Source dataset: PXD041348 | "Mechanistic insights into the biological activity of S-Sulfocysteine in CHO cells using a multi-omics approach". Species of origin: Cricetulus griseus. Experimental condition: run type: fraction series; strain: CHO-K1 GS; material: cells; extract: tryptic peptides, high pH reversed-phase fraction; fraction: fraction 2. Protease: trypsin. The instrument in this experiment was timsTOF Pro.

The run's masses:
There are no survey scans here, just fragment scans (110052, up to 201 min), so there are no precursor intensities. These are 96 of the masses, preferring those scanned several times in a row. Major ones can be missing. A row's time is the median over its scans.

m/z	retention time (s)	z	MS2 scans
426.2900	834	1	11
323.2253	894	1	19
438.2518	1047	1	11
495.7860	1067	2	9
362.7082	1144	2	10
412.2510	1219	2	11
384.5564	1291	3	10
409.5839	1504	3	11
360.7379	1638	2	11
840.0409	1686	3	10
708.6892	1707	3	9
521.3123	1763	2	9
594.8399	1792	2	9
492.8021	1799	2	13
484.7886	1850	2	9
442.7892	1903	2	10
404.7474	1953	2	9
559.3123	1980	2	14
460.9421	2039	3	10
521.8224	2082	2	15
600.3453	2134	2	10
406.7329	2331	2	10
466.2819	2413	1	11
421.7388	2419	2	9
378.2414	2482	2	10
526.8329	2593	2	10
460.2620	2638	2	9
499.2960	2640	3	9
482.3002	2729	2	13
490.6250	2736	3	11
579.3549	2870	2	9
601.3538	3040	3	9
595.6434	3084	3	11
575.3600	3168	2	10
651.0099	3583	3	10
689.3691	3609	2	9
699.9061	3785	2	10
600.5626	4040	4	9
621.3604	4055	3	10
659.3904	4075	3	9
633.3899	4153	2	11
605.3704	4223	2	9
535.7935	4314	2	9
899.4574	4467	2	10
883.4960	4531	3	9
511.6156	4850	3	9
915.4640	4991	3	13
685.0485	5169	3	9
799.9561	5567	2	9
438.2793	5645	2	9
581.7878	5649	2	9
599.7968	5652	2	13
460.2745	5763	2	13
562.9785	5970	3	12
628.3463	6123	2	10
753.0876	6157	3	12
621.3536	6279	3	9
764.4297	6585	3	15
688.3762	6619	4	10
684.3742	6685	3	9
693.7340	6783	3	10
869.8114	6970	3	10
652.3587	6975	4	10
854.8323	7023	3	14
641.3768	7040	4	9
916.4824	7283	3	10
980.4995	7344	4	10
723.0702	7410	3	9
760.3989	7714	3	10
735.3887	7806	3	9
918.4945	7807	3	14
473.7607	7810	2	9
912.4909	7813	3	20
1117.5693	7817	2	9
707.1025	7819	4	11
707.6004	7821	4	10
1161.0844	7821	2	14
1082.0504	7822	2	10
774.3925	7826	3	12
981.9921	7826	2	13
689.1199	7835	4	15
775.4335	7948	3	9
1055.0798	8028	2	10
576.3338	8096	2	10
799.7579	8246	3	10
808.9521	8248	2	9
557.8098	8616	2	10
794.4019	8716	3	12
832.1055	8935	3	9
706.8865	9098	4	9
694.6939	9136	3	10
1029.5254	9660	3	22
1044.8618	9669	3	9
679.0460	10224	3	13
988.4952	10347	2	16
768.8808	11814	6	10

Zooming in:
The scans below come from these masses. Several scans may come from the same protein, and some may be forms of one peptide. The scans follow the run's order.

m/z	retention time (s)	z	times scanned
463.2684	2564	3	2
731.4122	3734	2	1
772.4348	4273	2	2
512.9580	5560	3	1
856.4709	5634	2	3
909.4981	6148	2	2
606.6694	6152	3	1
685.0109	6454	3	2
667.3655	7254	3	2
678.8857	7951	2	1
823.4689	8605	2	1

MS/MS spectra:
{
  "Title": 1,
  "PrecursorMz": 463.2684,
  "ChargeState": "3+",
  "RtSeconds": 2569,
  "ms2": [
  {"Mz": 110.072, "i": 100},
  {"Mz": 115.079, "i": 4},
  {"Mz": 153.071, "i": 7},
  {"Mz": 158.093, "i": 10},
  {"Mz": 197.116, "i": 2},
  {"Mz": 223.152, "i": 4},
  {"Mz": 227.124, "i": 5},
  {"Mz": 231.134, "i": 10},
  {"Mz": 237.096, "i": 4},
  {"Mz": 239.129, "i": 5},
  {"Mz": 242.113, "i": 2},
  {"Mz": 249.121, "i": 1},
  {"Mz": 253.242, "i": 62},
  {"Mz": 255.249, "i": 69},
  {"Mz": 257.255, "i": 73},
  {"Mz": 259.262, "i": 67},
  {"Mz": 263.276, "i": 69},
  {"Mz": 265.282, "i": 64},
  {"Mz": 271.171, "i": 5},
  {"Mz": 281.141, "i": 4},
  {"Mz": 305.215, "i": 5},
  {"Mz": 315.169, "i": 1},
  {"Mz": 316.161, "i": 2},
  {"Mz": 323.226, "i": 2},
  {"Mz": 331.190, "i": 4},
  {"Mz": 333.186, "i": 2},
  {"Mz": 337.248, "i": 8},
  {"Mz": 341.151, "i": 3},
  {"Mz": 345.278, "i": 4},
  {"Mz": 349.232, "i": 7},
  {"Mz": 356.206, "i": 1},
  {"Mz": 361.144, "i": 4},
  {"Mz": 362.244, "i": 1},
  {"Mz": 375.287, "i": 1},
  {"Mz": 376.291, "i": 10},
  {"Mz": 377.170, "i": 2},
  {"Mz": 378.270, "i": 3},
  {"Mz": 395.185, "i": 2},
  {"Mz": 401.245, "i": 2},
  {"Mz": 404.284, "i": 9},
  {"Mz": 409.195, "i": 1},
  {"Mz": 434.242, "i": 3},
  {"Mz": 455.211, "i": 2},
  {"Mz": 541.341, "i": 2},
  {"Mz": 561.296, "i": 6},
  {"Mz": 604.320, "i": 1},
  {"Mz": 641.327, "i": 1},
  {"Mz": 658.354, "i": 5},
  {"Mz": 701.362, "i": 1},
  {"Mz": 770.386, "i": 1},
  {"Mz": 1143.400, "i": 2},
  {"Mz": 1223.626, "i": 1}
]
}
Top hit: unknown

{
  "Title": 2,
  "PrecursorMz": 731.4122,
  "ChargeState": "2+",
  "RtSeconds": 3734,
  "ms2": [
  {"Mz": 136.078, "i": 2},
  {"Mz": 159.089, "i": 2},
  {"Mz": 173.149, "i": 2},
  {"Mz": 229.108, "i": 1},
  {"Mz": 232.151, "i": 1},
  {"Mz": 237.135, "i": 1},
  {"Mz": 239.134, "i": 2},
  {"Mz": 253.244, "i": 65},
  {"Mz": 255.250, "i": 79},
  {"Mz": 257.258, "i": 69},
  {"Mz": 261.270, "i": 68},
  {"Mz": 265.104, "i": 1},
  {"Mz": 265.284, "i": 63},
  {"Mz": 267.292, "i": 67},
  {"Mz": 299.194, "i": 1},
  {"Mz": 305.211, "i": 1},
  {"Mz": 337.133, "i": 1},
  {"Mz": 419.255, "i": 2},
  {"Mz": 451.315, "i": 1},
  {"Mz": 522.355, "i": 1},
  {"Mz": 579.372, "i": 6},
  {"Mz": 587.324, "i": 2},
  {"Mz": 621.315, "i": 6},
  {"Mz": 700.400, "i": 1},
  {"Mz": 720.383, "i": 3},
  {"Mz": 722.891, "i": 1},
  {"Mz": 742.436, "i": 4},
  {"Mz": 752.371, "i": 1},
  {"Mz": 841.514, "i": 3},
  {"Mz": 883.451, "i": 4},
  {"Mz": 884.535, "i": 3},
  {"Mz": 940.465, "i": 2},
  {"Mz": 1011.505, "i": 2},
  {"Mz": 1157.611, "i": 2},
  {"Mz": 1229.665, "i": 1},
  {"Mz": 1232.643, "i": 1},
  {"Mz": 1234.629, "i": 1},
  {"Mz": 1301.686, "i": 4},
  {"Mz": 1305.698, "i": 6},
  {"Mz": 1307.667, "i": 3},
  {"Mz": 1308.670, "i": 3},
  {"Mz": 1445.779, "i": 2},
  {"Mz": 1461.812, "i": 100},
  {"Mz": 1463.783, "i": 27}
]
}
Top hit: (tmtpro)-NSDVYGAK(tmtpro)
Match probability: 0.90
Source protein: SHC SH2 domain-binding protein 1 (Shcbp1, G3I3N1)
Peaks accounted for:
| m/z | ion |
|---|---|
| 136.08 | Y immonium |
| 305.21 | intact tag |
| 419.26 | b1 |
| 451.32 | y1 |
| 522.36 | y2 |
| 579.37 | y3 |
| 621.32 | b3 |
| 720.38 | b4 |
| 722.89 | prec-NH3^2 |
| 742.44 | y4 |
| 841.51 | y5 |
| 883.45 | b5 |
| 940.47 | b6 |
| 1011.51 | b7 |
| 1461.81 | prec |

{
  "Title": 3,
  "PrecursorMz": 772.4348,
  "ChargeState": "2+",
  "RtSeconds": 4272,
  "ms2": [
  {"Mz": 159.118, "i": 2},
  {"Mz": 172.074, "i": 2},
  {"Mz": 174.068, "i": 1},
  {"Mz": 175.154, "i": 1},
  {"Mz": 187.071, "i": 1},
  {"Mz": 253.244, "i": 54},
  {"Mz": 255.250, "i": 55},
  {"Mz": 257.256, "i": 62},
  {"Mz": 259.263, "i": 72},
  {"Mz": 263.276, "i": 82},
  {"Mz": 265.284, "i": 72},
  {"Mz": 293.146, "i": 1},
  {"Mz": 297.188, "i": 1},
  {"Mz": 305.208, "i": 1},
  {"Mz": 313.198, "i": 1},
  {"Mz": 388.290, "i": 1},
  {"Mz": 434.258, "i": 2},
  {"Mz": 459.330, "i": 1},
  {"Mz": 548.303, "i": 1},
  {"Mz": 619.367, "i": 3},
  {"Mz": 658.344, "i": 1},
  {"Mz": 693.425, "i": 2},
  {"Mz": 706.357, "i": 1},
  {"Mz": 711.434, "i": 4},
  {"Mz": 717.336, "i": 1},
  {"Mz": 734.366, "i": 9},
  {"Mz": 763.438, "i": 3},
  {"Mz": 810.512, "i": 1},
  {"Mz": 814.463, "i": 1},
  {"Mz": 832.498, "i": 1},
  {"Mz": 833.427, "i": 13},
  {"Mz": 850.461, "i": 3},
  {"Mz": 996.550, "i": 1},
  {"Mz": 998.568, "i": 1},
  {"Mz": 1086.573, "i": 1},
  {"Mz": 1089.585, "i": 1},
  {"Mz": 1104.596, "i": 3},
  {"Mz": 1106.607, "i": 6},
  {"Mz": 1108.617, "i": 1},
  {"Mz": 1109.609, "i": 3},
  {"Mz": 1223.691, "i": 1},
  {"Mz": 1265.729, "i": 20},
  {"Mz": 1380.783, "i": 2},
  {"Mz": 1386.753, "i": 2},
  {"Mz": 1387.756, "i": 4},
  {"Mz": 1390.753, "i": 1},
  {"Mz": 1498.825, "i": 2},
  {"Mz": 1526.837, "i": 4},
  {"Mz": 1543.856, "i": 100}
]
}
Top hit: (tmtpro)-ENGEVK(tmtpro)PY
Match probability: 0.70
Source protein: COMM domain containing 8 (A0A8C2LZ66), if the peptide is right
Peaks accounted for:
| m/z | ion |
|---|---|
| 434.26 | b1 |
| 548.30 | b2 |
| 693.43 | y3-H2O |
| 711.43 | y3 |
| 717.34 | b4-NH3 |
| 734.37 | b4 |
| 763.44 | prec-H2O^2 |
| 810.51 | y4 |
| 833.43 | b5 |
| 996.55 | y6 |
| 1265.73 | b6 |
| 1543.86 | prec |

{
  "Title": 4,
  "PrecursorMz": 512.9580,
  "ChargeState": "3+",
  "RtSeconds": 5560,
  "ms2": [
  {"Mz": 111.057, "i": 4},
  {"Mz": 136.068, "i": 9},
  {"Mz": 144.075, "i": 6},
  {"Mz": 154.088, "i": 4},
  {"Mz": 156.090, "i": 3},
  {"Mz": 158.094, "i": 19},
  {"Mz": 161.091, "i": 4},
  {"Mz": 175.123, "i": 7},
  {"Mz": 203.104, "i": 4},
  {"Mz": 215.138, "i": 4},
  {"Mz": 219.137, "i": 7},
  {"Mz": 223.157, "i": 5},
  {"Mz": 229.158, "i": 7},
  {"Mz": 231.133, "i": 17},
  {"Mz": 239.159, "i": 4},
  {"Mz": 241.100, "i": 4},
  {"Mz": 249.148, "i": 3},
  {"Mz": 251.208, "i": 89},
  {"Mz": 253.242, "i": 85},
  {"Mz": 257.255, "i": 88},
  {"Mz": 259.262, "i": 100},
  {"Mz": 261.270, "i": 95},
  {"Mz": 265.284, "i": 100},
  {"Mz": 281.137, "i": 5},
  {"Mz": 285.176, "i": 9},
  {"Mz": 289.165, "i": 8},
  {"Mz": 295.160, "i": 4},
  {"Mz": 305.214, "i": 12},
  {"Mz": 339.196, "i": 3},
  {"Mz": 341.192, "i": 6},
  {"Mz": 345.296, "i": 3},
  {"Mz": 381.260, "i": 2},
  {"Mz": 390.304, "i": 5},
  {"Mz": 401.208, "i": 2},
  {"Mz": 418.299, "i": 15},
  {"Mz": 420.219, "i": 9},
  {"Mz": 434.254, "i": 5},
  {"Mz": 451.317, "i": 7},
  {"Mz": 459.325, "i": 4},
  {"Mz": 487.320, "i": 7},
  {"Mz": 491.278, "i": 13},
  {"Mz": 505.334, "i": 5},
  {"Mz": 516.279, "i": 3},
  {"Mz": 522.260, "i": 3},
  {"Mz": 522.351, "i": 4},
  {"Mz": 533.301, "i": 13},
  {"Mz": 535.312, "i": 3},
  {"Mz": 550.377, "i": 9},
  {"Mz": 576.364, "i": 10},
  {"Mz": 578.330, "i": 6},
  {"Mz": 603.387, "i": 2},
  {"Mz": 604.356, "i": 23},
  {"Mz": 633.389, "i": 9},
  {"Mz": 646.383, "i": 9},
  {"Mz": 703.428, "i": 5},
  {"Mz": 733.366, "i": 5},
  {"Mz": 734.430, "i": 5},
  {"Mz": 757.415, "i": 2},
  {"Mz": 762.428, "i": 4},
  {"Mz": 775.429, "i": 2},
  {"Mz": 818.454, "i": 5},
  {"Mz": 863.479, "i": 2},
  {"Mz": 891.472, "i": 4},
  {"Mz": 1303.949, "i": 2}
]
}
Top hit: (tmtpro)-LSQEEILGSTR
Match probability: 0.90
Source protein: Kinesin light chain (H671_1g1516, A0A061IMU2)
Peaks accounted for:
| m/z | ion |
|---|---|
| 158.09 | y1-NH3 |
| 305.21 | intact tag |
| 390.30 | a1 |
| 418.30 | b1 |
| 420.22 | y4 |
| 487.32 | b2-H2O |
| 505.33 | b2 |
| 516.28 | y5-NH3 |
| 533.30 | y5 |
| 633.39 | b3 |
| 646.38 | y6 |
| 734.43 | a4 |
| 757.42 | y7-H2O |
| 762.43 | b4 |
| 775.43 | y7 |
| 863.48 | a5 |
| 891.47 | b5 |

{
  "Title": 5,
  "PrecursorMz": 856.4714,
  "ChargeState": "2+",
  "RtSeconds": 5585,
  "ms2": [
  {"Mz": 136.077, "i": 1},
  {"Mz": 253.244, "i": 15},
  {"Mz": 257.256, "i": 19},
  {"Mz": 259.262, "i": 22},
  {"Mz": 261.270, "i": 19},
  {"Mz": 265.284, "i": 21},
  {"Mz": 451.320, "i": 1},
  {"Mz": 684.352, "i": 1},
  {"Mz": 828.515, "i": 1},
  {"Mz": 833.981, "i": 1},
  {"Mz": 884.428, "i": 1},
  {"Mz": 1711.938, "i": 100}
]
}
Top hit: (tmtpro)-YSEAETLYK(tmtpro)
Match probability: 0.90
Source protein: Kinesin light chain (H671_1g1516, A0A061IMU2)
Peaks accounted for:
| m/z | ion |
|---|---|
| 136.08 | Y immonium |
| 451.32 | y1 |
| 684.35 | b3 |
| 828.52 | y4 |
| 884.43 | b5 |
| 1711.94 | prec |

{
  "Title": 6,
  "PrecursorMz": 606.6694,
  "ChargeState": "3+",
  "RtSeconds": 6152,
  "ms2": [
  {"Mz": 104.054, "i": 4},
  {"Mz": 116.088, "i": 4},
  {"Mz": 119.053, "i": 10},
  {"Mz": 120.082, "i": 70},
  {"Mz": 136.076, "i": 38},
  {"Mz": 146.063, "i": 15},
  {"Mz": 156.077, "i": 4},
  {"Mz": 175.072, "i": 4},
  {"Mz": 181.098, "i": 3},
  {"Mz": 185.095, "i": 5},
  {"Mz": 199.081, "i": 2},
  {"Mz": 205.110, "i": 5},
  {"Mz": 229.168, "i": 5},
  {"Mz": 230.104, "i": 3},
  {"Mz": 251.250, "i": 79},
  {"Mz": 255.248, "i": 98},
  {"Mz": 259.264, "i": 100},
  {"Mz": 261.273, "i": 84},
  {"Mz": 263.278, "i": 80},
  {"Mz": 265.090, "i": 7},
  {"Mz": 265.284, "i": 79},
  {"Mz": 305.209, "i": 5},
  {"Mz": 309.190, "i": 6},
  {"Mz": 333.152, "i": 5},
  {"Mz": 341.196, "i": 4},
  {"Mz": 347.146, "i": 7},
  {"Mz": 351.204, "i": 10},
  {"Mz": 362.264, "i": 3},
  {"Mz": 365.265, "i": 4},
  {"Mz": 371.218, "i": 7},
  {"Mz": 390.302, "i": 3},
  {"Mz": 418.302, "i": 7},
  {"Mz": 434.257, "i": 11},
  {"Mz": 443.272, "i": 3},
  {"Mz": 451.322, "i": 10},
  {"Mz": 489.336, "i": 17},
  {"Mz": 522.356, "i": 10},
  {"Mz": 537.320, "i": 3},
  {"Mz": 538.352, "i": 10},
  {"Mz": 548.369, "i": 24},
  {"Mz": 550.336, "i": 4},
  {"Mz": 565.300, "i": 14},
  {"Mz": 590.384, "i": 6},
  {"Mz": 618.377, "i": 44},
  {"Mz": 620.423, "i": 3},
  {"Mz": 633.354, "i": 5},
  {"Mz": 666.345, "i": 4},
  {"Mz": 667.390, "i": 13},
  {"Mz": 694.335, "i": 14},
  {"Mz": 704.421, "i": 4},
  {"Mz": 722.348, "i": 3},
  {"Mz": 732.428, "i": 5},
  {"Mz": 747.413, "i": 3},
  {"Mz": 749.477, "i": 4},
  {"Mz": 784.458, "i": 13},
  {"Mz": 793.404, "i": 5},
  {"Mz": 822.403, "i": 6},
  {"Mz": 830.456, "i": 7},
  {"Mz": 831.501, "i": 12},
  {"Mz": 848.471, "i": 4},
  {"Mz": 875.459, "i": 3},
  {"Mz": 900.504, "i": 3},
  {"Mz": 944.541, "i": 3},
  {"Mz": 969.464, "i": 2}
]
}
Top hit: (tmtpro)-LAEPC(cam)IYESK(tmtpro)
Match probability: 0.99
Source protein: SHC SH2 domain-binding protein 1 (Shcbp1, G3I3N1)
Peaks accounted for:
| m/z | ion |
|---|---|
| 136.08 | Y immonium |
| 390.30 | a1 |
| 418.30 | b1 |
| 451.32 | y1 |
| 489.34 | b2 |
| 538.35 | y2 |
| 590.38 | a3 |
| 618.38 | b3 |
| 667.39 | y3 |
| 830.46 | y4 |
| 875.46 | b5 |

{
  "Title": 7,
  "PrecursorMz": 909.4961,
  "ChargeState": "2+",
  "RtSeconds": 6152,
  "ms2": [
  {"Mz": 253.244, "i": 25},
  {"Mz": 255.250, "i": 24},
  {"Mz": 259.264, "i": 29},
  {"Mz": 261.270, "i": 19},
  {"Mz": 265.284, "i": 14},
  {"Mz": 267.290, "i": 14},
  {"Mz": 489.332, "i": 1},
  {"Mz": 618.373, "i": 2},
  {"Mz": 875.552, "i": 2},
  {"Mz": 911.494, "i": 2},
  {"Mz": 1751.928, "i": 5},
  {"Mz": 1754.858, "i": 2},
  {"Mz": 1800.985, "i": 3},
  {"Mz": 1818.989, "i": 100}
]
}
Top hit: (tmtpro)-LAEPC(cam)IYESK(tmtpro)
Match probability: 0.60
Source protein: SHC SH2 domain-binding protein 1 (Shcbp1, G3I3N1), if the peptide is right
Peaks accounted for:
| m/z | ion |
|---|---|
| 489.33 | b2 |
| 618.37 | b3 |

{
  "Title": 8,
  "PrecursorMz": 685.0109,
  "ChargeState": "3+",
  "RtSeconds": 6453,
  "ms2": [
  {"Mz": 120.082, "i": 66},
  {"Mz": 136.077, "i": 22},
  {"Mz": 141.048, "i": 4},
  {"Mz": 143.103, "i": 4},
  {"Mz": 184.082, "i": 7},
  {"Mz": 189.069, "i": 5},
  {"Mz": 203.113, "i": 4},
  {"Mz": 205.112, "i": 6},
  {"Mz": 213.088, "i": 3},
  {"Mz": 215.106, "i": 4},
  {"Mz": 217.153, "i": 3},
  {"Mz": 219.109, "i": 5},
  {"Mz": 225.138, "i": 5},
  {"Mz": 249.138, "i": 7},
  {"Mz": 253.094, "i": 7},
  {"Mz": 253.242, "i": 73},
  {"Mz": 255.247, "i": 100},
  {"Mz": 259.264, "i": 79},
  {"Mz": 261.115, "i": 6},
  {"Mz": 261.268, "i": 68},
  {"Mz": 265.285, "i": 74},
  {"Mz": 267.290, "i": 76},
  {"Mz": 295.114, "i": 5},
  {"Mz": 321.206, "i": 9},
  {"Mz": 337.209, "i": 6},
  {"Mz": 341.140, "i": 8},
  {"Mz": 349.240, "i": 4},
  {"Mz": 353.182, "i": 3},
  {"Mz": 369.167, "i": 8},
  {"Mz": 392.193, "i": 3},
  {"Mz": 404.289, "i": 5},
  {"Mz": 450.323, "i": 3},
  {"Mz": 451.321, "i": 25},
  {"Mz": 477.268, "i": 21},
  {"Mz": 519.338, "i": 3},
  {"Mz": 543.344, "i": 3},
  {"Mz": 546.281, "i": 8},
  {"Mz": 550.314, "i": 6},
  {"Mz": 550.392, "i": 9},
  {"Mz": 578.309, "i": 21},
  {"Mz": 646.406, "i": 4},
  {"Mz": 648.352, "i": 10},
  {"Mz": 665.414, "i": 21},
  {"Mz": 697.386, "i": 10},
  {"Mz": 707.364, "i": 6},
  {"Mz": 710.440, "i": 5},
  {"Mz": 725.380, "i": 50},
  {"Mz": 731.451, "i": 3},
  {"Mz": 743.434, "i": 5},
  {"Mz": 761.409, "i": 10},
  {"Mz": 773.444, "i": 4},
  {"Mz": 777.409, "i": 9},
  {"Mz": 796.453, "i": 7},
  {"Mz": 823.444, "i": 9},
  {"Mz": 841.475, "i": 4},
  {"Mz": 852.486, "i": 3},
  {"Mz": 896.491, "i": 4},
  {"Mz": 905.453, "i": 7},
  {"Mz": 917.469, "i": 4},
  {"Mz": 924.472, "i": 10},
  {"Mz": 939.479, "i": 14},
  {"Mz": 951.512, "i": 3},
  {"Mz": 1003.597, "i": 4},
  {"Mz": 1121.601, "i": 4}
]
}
Top hit: (tmtpro)-GDTFVDC(cam)TGMDVK(tmtpro)
Match probability: 0.99
Source protein: SHC SH2 domain-binding protein 1 (Shcbp1, G3I3N1)
Peaks accounted for:
| m/z | ion |
|---|---|
| 120.08 | F immonium |
| 451.32 | y1 |
| 477.27 | b2 |
| 550.31 | a3 |
| 550.39 | y2 |
| 578.31 | b3 |
| 665.41 | y3 |
| 697.39 | a4 |
| 707.36 | b4-H2O |
| 725.38 | b4 |
| 796.45 | y4 |
| 939.48 | b6 |

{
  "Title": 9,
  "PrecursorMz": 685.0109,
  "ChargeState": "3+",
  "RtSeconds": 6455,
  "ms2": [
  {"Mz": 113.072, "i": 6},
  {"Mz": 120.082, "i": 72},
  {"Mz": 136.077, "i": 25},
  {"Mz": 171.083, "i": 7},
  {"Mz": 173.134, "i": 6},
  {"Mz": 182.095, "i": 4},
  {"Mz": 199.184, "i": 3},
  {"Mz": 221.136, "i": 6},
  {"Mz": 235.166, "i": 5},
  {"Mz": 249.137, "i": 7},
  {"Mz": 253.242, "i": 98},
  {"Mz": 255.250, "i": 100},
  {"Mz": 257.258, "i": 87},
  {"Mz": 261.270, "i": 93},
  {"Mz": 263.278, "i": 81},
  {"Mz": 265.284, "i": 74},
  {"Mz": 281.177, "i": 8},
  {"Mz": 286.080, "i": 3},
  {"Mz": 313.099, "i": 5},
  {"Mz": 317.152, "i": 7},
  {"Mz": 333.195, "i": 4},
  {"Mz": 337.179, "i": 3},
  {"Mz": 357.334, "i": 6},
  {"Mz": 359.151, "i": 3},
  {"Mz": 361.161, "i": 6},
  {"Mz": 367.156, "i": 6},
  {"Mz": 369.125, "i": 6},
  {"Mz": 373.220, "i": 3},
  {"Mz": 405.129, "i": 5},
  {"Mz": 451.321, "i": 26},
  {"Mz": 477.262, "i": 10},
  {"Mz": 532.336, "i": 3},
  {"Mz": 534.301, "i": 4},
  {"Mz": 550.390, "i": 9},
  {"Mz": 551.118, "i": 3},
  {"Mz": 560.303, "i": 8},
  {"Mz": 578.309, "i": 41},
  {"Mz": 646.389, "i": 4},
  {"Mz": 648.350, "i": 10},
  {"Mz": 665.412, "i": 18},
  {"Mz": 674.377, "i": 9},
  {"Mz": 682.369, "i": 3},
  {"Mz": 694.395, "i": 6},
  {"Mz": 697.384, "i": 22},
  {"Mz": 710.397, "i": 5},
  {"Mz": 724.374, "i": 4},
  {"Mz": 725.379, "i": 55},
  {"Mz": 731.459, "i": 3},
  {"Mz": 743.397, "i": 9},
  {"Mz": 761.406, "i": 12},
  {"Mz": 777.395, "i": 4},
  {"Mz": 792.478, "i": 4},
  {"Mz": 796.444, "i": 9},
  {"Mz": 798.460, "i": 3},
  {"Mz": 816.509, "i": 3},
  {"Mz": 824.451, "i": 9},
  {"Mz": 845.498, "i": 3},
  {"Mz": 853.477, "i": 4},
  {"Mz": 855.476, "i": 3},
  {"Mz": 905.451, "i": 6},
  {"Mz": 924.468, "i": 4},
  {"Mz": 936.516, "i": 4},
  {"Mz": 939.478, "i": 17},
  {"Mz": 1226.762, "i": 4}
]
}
Same precursor as scan 8 and at about the same time. The peaks in common include that scan's b2, b3, b4, b6, y1, y2, y3 and y4.
Top hit: (tmtpro)-GDTFVDC(cam)TGMDVK(tmtpro)
Match probability: 0.99
Source protein: SHC SH2 domain-binding protein 1 (Shcbp1, G3I3N1)
Peaks accounted for:
| m/z | ion |
|---|---|
| 120.08 | F immonium |
| 451.32 | y1 |
| 477.26 | b2 |
| 550.39 | y2 |
| 560.30 | b3-H2O |
| 578.31 | b3 |
| 665.41 | y3 |
| 697.38 | a4 |
| 725.38 | b4 |
| 796.44 | y4 |
| 824.45 | b5 |
| 853.48 | y5 |
| 936.52 | y6-H2O |
| 939.48 | b6 |

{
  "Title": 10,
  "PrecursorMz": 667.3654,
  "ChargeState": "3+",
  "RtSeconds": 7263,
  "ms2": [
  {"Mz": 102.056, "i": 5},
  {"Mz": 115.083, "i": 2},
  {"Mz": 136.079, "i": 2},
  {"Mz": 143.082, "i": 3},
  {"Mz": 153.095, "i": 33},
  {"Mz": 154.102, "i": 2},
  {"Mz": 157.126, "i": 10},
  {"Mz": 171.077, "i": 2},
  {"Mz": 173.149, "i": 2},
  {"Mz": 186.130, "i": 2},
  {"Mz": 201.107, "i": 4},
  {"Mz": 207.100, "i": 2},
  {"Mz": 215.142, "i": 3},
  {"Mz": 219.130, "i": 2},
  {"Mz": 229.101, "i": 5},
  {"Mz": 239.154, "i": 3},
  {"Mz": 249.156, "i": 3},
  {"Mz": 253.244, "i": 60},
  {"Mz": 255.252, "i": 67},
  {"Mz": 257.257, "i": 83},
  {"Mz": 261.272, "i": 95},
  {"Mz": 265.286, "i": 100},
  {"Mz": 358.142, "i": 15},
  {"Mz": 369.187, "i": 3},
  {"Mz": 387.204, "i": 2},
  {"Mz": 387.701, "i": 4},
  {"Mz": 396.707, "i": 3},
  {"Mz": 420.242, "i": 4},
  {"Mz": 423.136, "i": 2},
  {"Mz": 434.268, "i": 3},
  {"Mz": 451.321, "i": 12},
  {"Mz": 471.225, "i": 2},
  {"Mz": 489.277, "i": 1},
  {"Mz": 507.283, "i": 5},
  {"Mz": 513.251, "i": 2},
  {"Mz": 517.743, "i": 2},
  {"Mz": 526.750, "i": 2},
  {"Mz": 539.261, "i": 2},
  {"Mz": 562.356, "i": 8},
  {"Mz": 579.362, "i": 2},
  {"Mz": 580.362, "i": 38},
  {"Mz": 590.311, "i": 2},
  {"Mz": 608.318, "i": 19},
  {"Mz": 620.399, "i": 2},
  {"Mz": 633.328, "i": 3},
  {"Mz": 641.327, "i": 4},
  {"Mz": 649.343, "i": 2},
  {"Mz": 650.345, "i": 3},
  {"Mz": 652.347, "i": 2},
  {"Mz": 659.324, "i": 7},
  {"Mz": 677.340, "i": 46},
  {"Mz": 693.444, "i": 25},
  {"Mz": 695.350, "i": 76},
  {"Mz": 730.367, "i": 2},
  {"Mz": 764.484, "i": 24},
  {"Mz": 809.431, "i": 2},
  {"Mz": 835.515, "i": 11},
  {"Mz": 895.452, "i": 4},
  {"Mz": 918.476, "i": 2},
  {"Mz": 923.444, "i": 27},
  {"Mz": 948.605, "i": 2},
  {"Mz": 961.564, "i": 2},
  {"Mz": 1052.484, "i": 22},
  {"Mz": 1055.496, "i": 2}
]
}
Top hit: (tmtpro)-DSTSPMELAALEK(tmtpro)
Match probability: 0.99
Source protein: Phosphofurin acidic cluster sorting protein 1 isoform X8 (Pacs1, A0A9J7JKS3)
Peaks accounted for:
| m/z | ion |
|---|---|
| 102.06 | E immonium |
| 358.14 | int. PME |
| 420.24 | b1 |
| 451.32 | y1 |
| 471.23 | int. PMEL |
| 562.36 | y2-H2O |
| 580.36 | y2 |
| 590.31 | b3-H2O |
| 608.32 | b3 |
| 677.34 | b4-H2O |
| 693.44 | y3 |
| 695.35 | b4 |
| 764.48 | y4 |
| 835.52 | y5 |
| 895.45 | a6 |
| 923.44 | b6 |
| 948.61 | y6 |
| 1052.48 | b7 |

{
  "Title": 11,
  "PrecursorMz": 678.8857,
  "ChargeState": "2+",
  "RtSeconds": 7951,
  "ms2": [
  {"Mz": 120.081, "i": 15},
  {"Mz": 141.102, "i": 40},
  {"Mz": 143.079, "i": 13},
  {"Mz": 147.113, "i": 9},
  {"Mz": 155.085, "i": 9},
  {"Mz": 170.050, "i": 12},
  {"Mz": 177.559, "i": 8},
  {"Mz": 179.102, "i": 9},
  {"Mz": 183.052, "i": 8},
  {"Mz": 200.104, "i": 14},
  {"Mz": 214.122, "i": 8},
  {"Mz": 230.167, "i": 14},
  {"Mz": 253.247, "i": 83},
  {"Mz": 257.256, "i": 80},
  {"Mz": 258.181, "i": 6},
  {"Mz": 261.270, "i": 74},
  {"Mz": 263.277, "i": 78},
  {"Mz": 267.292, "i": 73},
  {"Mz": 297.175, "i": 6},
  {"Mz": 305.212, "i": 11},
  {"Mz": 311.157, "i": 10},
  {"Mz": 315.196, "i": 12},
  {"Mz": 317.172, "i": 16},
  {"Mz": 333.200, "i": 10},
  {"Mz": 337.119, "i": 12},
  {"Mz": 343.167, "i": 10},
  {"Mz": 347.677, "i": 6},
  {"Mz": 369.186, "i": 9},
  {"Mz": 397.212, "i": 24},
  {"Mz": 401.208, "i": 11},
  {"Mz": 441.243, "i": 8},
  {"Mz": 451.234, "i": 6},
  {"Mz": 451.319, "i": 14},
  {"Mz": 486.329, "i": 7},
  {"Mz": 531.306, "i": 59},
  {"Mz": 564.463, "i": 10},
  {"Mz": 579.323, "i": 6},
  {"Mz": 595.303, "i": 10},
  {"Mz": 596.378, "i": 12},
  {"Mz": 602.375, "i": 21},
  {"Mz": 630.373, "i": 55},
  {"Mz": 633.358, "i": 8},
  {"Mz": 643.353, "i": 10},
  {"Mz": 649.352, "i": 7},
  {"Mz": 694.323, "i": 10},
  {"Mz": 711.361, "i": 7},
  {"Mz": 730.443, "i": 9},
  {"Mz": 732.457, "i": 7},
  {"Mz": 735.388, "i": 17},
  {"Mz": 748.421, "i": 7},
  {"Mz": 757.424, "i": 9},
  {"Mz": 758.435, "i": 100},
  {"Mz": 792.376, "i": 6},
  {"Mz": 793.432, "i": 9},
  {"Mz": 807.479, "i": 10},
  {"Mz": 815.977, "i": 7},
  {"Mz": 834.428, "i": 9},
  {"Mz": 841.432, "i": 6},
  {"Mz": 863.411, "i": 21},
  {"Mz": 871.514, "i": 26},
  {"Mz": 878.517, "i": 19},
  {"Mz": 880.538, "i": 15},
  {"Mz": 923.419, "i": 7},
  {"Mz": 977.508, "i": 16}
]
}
Top hit: unassigned

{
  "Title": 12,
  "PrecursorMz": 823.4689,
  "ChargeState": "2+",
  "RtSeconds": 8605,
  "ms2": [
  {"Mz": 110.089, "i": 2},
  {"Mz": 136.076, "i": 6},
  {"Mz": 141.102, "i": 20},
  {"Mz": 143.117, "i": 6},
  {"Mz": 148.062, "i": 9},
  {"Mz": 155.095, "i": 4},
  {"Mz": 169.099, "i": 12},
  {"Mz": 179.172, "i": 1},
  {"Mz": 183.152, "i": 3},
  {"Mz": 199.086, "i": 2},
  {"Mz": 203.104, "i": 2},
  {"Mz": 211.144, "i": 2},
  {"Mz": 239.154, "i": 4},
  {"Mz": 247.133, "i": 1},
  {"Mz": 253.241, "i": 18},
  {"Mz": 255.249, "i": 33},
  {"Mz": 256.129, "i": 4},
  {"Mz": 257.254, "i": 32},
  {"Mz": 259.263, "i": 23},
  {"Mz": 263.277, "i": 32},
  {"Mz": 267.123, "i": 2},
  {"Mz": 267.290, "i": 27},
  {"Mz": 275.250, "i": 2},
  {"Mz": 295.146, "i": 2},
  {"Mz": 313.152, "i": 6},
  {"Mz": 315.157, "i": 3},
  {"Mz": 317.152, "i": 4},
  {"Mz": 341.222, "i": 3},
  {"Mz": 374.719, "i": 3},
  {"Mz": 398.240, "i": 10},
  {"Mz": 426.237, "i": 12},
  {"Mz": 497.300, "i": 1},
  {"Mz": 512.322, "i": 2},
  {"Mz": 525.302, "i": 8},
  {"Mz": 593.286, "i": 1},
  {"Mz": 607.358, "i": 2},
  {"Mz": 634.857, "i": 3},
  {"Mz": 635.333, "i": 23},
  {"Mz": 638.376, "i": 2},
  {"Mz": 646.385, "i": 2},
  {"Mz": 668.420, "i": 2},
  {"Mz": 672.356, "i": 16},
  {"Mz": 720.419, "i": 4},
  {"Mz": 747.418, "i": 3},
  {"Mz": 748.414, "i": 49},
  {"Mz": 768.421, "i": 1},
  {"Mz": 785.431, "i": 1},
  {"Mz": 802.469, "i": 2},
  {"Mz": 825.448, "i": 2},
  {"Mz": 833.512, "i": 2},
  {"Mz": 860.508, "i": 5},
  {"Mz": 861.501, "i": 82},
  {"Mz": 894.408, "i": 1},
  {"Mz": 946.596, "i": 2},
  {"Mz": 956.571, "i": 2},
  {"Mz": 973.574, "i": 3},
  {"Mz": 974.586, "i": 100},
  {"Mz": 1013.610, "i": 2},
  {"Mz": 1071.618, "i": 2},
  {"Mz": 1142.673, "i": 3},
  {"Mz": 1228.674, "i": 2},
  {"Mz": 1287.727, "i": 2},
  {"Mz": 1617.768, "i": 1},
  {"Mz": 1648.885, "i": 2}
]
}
Top hit: (tmtpro)-SNEIILPASGLVE
Match probability: 0.99
Source protein: Phosphofurin acidic cluster sorting protein 1 isoform X8 (Pacs1, A0A9J7JKS3)
Peaks accounted for:
| m/z | ion |
|---|---|
| 141.10 | int. PA-CO |
| 148.06 | y1 |
| 169.10 | int. PA |
| 211.14 | int. LP |
| 247.13 | y2 |
| 256.13 | int. PAS |
| 313.15 | int. PASG |
| 426.24 | int. PASGL |
| 525.30 | int. PASGLV |
| 635.33 | b3 |
| 672.36 | y7 |
| 720.42 | a4 |
| 748.41 | b4 |
| 785.43 | y8 |
| 861.50 | b5 |
| 946.60 | a6 |
| 956.57 | b6-H2O |
| 974.59 | b6 |
| 1142.67 | b8 |

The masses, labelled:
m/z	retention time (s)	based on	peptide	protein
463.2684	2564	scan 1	unknown	-
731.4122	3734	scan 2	(tmtpro)-NSDVYGAK(tmtpro)	Shcbp1
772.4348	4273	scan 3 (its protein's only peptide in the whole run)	(tmtpro)-ENGEVK(tmtpro)PY (uncertain)	COMM domain containing 8 (A0A8C2LZ66), if the peptide is right (rests on one peptide)
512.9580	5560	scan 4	(tmtpro)-LSQEEILGSTR	Kinesin light chain (A0A061IMU2)
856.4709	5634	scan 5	(tmtpro)-YSEAETLYK(tmtpro)	Kinesin light chain (A0A061IMU2)
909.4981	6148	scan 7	(tmtpro)-LAEPC(cam)IYESK(tmtpro) (uncertain)	Shcbp1, if the peptide is right
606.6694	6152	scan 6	(tmtpro)-LAEPC(cam)IYESK(tmtpro)	Shcbp1
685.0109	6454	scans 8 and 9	(tmtpro)-GDTFVDC(cam)TGMDVK(tmtpro)	Shcbp1
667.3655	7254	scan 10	(tmtpro)-DSTSPMELAALEK(tmtpro)	Pacs1
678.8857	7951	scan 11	unknown	-
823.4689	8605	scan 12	(tmtpro)-SNEIILPASGLVE	Pacs1

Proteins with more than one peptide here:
- Scans 2, 6, 8 and 9: 3 peptides of SHC SH2 domain-binding protein 1 (Shcbp1, G3I3N1). These scans cover residues 144-153, 420-432 and 481-488 of its 668 residues. Scan 7 may belong here too.
- Scans 4 and 5: 2 peptides of Kinesin light chain (H671_1g1516, A0A061IMU2). These scans cover residues 17-27 and 395-403 of its 631 residues.
- Scans 10 and 12: 2 peptides of Phosphofurin acidic cluster sorting protein 1 isoform X8 (Pacs1, A0A9J7JKS3). These scans cover residues 153-165 and 424-436 of its 978 residues.